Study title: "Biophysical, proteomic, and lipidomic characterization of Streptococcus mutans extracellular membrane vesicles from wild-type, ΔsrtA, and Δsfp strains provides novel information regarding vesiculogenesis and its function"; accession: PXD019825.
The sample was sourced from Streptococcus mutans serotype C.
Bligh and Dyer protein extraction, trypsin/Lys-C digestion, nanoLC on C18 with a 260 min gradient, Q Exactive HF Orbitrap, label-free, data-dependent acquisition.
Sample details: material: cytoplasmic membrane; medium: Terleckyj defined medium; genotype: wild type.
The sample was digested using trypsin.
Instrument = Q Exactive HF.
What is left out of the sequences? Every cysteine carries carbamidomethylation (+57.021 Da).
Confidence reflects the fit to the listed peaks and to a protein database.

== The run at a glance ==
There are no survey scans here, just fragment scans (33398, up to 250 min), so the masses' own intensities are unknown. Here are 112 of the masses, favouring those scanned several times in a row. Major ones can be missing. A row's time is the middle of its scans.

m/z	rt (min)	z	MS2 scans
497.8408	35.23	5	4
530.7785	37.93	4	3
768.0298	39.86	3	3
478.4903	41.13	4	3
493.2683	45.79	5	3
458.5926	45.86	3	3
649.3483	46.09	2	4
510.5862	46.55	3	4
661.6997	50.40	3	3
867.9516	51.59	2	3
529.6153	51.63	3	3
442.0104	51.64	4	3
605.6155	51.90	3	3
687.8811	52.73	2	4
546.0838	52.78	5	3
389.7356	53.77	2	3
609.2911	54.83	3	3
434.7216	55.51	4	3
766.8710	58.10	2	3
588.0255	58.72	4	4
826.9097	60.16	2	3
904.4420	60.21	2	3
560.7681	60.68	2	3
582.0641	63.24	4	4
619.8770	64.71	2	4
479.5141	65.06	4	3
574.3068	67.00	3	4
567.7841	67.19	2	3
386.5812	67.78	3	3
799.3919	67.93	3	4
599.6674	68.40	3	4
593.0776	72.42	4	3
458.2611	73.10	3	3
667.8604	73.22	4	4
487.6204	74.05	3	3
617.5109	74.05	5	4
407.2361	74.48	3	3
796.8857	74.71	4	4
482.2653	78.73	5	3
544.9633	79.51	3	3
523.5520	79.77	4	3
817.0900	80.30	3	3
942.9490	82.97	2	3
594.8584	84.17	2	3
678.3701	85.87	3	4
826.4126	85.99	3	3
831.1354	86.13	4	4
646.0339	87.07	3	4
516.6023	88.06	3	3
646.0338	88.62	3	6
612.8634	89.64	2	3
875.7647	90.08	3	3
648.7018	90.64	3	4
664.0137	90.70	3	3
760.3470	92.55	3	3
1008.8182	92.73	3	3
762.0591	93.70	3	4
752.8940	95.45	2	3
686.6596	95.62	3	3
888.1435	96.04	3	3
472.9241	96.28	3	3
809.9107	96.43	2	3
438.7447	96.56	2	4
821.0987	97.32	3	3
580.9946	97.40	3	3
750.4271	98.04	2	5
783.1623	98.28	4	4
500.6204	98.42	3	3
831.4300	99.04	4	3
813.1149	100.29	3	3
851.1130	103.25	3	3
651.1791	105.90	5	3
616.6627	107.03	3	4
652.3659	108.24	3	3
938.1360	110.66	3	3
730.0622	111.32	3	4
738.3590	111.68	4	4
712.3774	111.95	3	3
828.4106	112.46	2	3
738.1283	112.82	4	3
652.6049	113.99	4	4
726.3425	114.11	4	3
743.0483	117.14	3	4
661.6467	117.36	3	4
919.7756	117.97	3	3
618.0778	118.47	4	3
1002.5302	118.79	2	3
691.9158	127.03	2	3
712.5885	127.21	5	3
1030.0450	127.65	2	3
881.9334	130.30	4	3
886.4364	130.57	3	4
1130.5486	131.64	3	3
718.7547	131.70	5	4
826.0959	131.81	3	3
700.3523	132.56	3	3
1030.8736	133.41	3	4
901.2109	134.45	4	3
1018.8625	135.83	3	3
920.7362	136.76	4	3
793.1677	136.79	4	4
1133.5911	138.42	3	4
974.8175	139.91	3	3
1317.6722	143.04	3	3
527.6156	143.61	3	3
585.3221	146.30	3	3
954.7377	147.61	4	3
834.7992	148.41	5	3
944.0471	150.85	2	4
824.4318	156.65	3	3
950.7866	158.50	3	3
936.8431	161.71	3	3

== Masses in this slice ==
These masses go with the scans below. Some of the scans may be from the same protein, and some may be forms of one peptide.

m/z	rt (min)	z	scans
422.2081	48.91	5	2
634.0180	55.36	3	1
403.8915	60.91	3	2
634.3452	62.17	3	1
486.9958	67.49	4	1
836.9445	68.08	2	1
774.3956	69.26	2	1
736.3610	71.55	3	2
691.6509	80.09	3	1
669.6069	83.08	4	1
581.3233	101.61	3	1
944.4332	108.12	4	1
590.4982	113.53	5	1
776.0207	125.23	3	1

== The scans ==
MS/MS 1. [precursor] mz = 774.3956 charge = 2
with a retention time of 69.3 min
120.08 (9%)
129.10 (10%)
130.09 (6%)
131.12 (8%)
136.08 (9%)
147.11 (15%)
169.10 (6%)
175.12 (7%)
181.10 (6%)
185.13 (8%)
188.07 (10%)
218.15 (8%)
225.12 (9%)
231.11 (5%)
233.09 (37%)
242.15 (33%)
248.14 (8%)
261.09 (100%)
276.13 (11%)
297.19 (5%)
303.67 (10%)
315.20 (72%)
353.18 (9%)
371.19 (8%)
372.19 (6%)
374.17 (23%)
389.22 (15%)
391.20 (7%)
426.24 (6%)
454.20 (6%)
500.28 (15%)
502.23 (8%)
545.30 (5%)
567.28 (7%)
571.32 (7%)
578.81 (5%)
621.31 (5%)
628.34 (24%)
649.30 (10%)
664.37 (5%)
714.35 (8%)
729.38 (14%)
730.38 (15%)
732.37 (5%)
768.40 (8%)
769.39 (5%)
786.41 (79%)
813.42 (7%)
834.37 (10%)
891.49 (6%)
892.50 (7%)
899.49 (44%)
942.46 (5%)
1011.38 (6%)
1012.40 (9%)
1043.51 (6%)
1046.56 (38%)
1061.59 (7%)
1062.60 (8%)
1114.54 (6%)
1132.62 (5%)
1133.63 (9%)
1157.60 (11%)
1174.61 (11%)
Assignment: MEIQFLGTGAGQPAK
Probability correct: 99%
Fragment ions: 120.08: F immonium, 129.10: y1-H2O, 130.09: y1-NH3, 147.11: y1, 169.10: int. PA, 218.15: y2, 233.09: a2, 242.15: int. IQ, 248.14: int. QF-CO, 261.09: b2, 276.13: int. QF, 297.19: y3-H2O, 315.20: y3, 353.18: int. EIQ-H2O, 371.19: int. EIQ, 374.17: b3, 389.22: int. IQF, 426.24: y4-NH3, 500.28: y5, 502.23: b4, 571.32: y6, 578.81: y12-H2O^2, 628.34: y7, 649.30: b5, 729.38: y8, 768.40: y9-H2O, 786.41: y9, 899.49: y10, 1046.56: y11, 1174.61: y12

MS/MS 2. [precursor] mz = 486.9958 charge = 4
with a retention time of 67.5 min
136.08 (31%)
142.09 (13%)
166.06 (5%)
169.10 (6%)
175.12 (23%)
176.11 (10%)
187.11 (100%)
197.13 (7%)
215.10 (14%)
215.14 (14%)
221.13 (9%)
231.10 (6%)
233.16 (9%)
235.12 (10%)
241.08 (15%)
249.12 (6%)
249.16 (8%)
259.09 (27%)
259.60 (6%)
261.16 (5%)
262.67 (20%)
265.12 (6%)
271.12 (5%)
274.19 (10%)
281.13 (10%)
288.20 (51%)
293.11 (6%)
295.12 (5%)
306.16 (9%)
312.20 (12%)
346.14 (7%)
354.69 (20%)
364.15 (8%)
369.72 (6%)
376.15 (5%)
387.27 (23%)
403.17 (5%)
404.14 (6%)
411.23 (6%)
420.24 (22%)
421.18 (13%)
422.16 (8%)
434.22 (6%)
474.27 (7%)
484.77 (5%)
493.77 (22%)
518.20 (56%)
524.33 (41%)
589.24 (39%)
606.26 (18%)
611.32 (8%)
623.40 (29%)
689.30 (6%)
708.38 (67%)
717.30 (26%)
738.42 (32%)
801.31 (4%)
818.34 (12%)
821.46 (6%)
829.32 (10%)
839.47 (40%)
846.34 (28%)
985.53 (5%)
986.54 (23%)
Assignment: MRDDAQEIFTDVHIVR
Probability correct: 99%
Fragment ions: 175.12: y1, 187.11: int. DV-CO, 215.10: int. DV, 221.13: int. FT-CO, 233.16: int. IF-CO, 249.12: int. FT, 259.60: b4^2, 261.16: int. IF, 262.67: y4^2, 271.12: b2-NH3, 274.19: y2, 295.12: b5^2, 312.20: y5^2, 346.14: int. FTD-H2O, 364.15: int. FTD, 369.72: y6^2, 387.27: y3, 403.17: b3, 411.23: y7-H2O^2, 420.24: y7^2, 484.77: y8-H2O^2, 493.77: y8^2, 518.20: b4, 524.33: y4, 589.24: b5, 623.40: y5, 689.30: a6, 717.30: b6, 738.42: y6, 818.34: a7, 821.46: y7-H2O, 829.32: b7-NH3, 839.47: y7, 846.34: b7, 986.54: y8

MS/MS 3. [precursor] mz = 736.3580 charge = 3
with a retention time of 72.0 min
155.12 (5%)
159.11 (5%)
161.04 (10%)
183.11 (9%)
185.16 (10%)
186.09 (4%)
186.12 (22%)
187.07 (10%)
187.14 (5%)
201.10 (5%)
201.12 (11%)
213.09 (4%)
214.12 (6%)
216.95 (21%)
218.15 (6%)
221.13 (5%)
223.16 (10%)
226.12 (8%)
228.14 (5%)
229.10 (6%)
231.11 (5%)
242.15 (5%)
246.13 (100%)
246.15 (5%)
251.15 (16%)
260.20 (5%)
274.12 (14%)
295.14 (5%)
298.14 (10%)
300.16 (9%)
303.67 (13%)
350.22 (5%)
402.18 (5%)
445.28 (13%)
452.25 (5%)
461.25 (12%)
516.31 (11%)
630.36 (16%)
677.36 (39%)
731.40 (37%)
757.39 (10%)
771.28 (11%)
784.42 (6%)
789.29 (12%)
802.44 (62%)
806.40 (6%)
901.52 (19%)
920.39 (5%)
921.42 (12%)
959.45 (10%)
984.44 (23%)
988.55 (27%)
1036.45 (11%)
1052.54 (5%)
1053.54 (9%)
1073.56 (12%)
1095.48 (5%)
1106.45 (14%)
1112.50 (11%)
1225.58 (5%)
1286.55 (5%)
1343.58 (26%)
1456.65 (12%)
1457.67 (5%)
Assignment: CIQVLHIGSYDDEPQSFAK
Probability correct: 90%
Fragment ions: 183.11: y3^2, 201.12: y2-NH3, 218.15: y2, 246.13: a2, 274.12: b2, 350.22: int. VLH, 402.18: b3, 452.25: y4, 461.25: b8^2, 677.36: y6, 806.40: y7, 921.42: y8, 1036.45: y9, 1286.55: y11, 1343.58: y12, 1456.65: y13
Probably co-isolated: SGETEDSTIADISVATNAGQIK [z=3] - 260.20: y2, 445.28: y4, 516.31: y5, 630.36: y6, 731.40: y7, 802.44: y8, 988.55: y10, 1106.45: b11

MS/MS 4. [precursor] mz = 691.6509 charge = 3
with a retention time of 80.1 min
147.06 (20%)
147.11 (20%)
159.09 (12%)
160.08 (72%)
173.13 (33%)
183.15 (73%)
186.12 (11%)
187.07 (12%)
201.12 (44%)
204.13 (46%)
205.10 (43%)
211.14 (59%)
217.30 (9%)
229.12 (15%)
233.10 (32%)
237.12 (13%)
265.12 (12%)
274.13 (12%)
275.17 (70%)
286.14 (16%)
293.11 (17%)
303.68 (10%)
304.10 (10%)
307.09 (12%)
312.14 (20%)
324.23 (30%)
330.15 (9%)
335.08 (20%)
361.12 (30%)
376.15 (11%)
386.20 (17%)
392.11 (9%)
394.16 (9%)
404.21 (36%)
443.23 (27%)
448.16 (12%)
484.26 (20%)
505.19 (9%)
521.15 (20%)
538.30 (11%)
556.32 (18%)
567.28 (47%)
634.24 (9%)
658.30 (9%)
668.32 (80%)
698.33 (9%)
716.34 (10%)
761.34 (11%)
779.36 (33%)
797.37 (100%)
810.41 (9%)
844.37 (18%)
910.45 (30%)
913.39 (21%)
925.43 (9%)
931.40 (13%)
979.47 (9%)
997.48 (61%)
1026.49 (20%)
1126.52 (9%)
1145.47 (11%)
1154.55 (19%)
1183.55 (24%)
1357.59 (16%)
Assignment: ITYGDYAEYTKTDEFEK
Probability correct: 90%
Fragment ions: 147.11: y1, 761.34: b13^2, 913.39: b8, 979.47: y8-H2O, 997.48: y8

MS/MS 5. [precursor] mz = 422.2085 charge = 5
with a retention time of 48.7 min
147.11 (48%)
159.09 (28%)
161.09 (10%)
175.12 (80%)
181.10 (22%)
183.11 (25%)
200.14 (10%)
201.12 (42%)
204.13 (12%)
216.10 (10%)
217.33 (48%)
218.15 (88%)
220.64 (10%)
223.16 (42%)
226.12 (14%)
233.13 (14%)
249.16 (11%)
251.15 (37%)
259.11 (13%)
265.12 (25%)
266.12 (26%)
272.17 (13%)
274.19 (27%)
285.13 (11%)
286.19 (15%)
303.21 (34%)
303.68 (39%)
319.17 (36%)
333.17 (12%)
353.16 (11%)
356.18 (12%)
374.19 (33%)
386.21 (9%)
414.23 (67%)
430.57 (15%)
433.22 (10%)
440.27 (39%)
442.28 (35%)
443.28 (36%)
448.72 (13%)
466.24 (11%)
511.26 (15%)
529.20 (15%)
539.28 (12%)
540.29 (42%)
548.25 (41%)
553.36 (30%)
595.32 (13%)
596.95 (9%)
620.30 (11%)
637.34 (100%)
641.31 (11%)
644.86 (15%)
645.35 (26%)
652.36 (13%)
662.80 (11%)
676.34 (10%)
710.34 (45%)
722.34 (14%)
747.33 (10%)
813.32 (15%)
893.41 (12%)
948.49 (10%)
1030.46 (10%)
Assignment: TSGAHLPYHIHFHEFDAK
Probability correct: 90%
Fragment ions: 147.11: y1, 161.09: a2, 200.14: y2-H2O, 201.12: y2-NH3, 218.15: y2, 333.17: y3, 539.28: b10^2, 722.34: y11^2, 893.41: y7, 1030.46: y8

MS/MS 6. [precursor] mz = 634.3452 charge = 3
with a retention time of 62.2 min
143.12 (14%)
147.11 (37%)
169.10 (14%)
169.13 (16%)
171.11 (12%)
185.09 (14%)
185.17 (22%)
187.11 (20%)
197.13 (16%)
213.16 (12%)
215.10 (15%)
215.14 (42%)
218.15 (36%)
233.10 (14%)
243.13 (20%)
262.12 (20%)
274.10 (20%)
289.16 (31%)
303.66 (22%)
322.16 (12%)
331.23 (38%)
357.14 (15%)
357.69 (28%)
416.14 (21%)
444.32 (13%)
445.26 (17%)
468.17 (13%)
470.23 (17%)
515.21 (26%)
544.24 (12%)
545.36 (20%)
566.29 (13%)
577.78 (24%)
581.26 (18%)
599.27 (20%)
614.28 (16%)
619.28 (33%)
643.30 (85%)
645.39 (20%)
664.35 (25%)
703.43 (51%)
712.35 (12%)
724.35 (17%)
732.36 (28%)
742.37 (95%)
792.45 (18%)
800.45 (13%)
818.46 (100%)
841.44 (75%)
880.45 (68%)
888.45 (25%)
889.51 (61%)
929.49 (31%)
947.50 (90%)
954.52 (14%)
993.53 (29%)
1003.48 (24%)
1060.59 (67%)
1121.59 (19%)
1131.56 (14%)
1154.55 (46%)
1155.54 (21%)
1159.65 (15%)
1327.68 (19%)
Assignment: VKN(deam)GQDVVLEDGTTIIAK
Probability correct: 85%
Alternative assignments: VKNGQ(deam)DVVLEDGTTIIAK (confidence 5%)
The site of the modification is ambiguous.
Fragment ions, assuming the first: 147.11: y1, 185.17: int. VL-CO, 187.11: int. DV-CO, 197.13: int. TI-H2O, 213.16: int. VL, 215.10: int. DV, 215.14: int. TI, 218.15: y2, 243.13: int. LE, 274.10: int. DGT, 322.16: b6^2, 331.23: y3, 416.14: int. N(deam)GQD, 444.32: y4, 545.36: y5, 643.30: b6, 703.43: y7, 742.37: b7, 800.45: y8-H2O, 818.46: y8, 841.44: b8, 929.49: y9-H2O, 947.50: y9, 954.52: b9, 1060.59: y10, 1159.65: y11

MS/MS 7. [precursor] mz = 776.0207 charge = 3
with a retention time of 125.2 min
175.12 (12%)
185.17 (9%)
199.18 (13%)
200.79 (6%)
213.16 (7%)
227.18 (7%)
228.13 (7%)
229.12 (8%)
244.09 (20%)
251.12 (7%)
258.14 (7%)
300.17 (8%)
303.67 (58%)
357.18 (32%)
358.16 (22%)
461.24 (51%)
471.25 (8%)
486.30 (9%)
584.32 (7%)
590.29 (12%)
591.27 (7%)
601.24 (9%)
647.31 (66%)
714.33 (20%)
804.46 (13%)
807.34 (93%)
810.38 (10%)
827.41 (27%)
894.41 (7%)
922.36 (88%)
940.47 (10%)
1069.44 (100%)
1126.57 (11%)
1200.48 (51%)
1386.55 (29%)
Assignment: LLDELNEIWMFDCGEGTQR
Probability correct: 99%
Fragment ions: 175.12: y1, 199.18: a2, 227.18: b2, 228.13: int. LN, 229.12: int. LD, 244.09: int. NE, 300.17: int. IW, 357.18: int. ELN, 358.16: int. LDE, 461.24: y4, 584.32: b5, 590.29: y5, 647.31: y6, 807.34: y7, 810.38: b7-NH3, 827.41: b7, 922.36: y8, 1069.44: y9, 1126.57: b9, 1200.48: y10, 1386.55: y11

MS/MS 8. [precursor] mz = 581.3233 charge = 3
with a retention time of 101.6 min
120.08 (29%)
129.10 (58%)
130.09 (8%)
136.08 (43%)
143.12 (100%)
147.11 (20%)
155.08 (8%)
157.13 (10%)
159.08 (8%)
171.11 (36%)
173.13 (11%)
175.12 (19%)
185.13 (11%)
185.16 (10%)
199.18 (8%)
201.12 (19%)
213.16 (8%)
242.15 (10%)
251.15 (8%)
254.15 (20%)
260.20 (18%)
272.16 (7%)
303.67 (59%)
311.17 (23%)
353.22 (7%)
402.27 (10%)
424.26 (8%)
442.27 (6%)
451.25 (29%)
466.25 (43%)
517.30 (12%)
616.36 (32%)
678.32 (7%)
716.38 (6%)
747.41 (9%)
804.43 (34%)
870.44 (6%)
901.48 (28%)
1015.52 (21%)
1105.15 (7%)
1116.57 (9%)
Assignment: unassigned

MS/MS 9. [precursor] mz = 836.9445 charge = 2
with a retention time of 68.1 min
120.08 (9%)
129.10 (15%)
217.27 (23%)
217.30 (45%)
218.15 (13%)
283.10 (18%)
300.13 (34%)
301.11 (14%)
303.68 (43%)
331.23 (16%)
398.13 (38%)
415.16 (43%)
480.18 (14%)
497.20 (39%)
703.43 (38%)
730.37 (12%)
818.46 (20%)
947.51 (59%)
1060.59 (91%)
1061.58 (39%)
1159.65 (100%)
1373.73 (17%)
Relative to scan 6, this peptide measures about 228.14 Da lighter. Shared peaks include scan 6's y2, y3, y7, y8, y9, y10 and y11. Moved by the same mass: scan 6's b6 to 415.16 (b4 here).
Assignment: NGQDVVLEDGTTIIAK
Probability correct: 99%
Fragment ions: 129.10: y1-H2O, 218.15: y2, 283.10: b3-NH3, 300.13: b3, 301.11: int. GQD, 331.23: y3, 398.13: b4-NH3, 415.16: b4, 497.20: b5-NH3, 703.43: y7, 818.46: y8, 947.51: y9, 1060.59: y10, 1159.65: y11

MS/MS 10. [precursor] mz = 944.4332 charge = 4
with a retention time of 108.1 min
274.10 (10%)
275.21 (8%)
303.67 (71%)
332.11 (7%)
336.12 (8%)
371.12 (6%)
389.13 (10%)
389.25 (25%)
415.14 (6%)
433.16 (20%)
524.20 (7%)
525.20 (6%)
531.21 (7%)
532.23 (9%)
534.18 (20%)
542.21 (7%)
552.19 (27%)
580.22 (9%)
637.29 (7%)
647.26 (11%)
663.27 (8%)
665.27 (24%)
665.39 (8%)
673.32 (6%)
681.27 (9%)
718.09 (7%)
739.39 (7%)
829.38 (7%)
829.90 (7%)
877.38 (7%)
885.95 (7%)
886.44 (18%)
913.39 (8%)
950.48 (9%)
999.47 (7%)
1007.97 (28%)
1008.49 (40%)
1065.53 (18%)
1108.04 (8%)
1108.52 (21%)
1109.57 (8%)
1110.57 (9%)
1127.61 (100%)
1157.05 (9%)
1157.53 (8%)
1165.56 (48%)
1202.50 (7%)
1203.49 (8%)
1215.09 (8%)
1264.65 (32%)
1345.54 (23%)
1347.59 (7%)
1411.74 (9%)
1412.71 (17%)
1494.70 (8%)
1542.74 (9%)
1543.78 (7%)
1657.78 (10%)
Assignment: unidentified
Part of the spectrum fits: SEGDYITFTDTDVNSLDEIDMFHPTYTYINKK [z=4] - 274.10: b3, 275.21: y2, 389.13: b4, 389.25: y3, 552.19: b5, 913.39: b8, 1127.61: y9, 1345.54: b12, 1411.74: y11

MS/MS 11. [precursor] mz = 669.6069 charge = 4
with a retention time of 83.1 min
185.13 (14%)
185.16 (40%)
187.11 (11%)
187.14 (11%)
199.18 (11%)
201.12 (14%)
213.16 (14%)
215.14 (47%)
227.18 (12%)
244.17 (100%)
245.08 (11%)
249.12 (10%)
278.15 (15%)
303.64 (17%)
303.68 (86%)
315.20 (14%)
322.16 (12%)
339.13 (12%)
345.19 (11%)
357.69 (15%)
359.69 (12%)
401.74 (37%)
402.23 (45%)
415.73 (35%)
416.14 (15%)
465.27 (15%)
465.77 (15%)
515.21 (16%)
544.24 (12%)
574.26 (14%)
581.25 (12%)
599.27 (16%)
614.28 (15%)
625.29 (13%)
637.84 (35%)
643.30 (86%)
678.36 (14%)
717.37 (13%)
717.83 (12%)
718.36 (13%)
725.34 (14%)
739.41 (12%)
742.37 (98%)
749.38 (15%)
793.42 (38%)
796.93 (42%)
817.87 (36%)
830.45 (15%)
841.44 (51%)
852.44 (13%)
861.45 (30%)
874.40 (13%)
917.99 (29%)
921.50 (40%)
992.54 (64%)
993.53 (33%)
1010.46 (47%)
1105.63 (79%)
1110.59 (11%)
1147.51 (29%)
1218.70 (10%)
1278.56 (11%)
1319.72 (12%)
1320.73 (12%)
Relative to scan 6, the neutral mass is about 774.38 Da heavier. Recurring here: that scan's b6, b6^2, b7 and b8. Shifted by that mass: scan 6's y1 to 921.50 (y8 here), y2 to 992.54 (y9 here), y3 to 1105.63 (y10 here), y4 to 1218.70 (y11 here).
Assignment: VKN(deam)GQDVVLEDGTTIIAKDYISAPK
Probability correct: 80%
Alternative assignments: VKNGQ(deam)DVVLEDGTTIIAKDYISAPK (confidence 10%)
The site of the modification is ambiguous.
Fragment ions, assuming the first: 185.13: int. IA, 185.16: int. VL-CO, 187.14: int. TI-CO, 199.18: int. II-CO, 201.12: int. IS, 213.16: int. VL, 215.14: int. TI, 227.18: int. II, 244.17: y2, 245.08: int. ED, 315.20: y3, 322.16: b6^2, 402.23: y4, 416.14: int. N(deam)GQD, 625.29: b6-H2O, 643.30: b6, 725.34: b7-NH3, 739.41: y14^2, 742.37: b7, 793.42: y7, 796.93: y15^2, 841.44: b8, 852.44: y16-H2O^2, 861.45: y16^2, 917.99: y17^2, 921.50: y8, 992.54: y9, 1105.63: y10, 1218.70: y11

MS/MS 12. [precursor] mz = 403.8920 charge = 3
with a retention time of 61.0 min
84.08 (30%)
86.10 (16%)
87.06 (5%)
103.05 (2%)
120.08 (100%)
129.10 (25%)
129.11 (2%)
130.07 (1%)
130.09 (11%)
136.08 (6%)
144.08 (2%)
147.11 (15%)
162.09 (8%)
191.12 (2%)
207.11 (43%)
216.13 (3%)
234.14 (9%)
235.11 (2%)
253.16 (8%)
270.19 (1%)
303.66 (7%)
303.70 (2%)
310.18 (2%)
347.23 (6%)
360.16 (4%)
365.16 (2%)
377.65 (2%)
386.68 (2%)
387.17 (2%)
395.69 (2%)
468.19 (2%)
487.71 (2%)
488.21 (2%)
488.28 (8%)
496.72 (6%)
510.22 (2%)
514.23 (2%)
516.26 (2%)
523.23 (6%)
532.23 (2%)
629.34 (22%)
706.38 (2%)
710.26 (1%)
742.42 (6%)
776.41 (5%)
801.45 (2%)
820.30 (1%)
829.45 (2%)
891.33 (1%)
Assignment: SFIRPFDLSK
Probability correct: 85%
Fragment ions: 84.08: K-NH3 immonium, 86.10: L/I immonium, 120.08: F immonium, 129.10: y1-H2O, 129.11: R immonium, 130.09: y1-NH3, 147.11: y1, 207.11: a2, 216.13: y2-H2O, 234.14: y2, 235.11: b2, 270.19: int. IR, 347.23: y3, 360.16: int. PFD, 488.28: y8^2, 706.38: y6

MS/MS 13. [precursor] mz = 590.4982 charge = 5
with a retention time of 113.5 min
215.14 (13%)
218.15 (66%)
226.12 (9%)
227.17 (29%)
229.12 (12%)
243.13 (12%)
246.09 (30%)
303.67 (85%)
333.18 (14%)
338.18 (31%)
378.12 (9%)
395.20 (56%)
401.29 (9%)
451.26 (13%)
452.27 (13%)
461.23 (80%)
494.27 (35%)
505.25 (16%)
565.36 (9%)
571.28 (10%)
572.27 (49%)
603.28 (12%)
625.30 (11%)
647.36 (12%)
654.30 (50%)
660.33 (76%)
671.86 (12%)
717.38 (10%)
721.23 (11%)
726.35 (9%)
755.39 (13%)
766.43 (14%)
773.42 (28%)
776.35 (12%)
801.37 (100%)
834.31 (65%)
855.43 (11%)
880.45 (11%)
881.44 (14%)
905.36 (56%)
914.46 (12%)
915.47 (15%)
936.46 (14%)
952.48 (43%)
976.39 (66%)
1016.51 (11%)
Assignment: ILETDKFMVYAEKLDHTIFCVGYR
Probability correct: 90%
Fragment ions: 227.17: b2, 338.18: y2, 395.20: y3, 494.27: y4, 625.30: y10-H2O^2, 654.30: y5, 801.37: y6, 914.46: y7, 936.46: y15^2

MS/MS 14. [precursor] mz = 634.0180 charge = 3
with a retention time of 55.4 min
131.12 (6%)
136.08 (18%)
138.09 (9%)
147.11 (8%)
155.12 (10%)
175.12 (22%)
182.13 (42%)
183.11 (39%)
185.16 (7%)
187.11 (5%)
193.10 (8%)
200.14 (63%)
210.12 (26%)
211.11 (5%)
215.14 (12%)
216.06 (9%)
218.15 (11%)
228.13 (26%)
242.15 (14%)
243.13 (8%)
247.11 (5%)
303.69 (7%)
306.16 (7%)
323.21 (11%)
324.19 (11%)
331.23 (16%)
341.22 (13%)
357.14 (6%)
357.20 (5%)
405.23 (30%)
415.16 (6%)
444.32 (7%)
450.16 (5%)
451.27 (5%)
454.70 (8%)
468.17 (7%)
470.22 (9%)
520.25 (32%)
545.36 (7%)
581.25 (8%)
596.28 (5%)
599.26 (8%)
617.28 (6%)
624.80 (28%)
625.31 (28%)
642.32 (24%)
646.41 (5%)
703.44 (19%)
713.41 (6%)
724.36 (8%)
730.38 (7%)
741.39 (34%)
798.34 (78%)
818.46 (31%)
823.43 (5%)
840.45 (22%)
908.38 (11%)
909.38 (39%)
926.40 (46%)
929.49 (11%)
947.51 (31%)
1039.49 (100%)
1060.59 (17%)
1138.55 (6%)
Relative to scan 6, the neutral mass is about 0.98 Da lighter. Recurring here: scan 6's y2, y3, y4, y5, y7, y8, y9 and y10. Moved by the same mass: that scan's b6 to 642.32, b7 to 741.39, b8 to 840.45.
Assignment: VKNGQDVVLEDGTTIIAK
Probability correct: 99%
Fragment ions: 147.11: y1, 200.14: y2-H2O, 218.15: y2, 331.23: y3, 415.16: int. NGQD, 444.32: y4, 545.36: y5, 642.32: b6, 646.41: y6, 703.44: y7, 724.36: b7-NH3, 741.39: b7, 818.46: y8, 823.43: b8-NH3, 840.45: b8, 929.49: y9-H2O, 947.51: y9, 1060.59: y10
Probably co-isolated: QVLQYDDVMR [z=2] - 175.12: y1, 228.13: b2, 306.16: y2, 341.22: b3, 405.23: y3, 520.25: y4, 798.34: y6, 926.40: y7, 1039.49: y8, 1138.55: y9

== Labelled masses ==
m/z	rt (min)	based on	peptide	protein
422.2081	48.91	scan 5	TSGAHLPYHIHFHEFDAK	rnz
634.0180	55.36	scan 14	VKNGQDVVLEDGTTIIAK	rnz
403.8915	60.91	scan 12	SFIRPFDLSK	Gramicidin S synthetase (Q8DTJ6)
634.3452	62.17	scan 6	VKN(deam)GQDVVLEDGTTIIAK (site uncertain)	rnz
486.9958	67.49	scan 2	MRDDAQEIFTDVHIVR	rnz
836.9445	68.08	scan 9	NGQDVVLEDGTTIIAK	rnz
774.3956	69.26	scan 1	MEIQFLGTGAGQPAK	rnz
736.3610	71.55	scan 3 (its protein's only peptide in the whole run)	CIQVLHIGSYDDEPQSFAK	GyrI-like small molecule binding domain-containing protein (Q8DT94) (rests on one peptide)
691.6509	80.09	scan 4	ITYGDYAEYTKTDEFEK	Gramicidin S synthetase (Q8DTJ6)
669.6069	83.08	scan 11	VKN(deam)GQDVVLEDGTTIIAKDYISAPK (site uncertain)	rnz
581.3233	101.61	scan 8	unassigned	-
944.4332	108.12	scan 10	unassigned	-
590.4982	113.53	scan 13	ILETDKFMVYAEKLDHTIFCVGYR	rnz
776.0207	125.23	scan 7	LLDELNEIWMFDCGEGTQR	rnz

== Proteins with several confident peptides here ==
- Scans 1, 2, 5, 6, 7, 9, 11, 13 and 14: 8 peptides of Ribonuclease Z (rnz, Q8DT90). These scans cover residues 1-15, 26-44, 108-125, 130-153, 182-206 and 287-302 of its 309 residues.
- Scans 4 and 12: 2 peptides of Gramicidin S synthetase (SMU_1341c, Q8DTJ6). These scans cover residues 917-926 and 979-995 of its 1229 residues.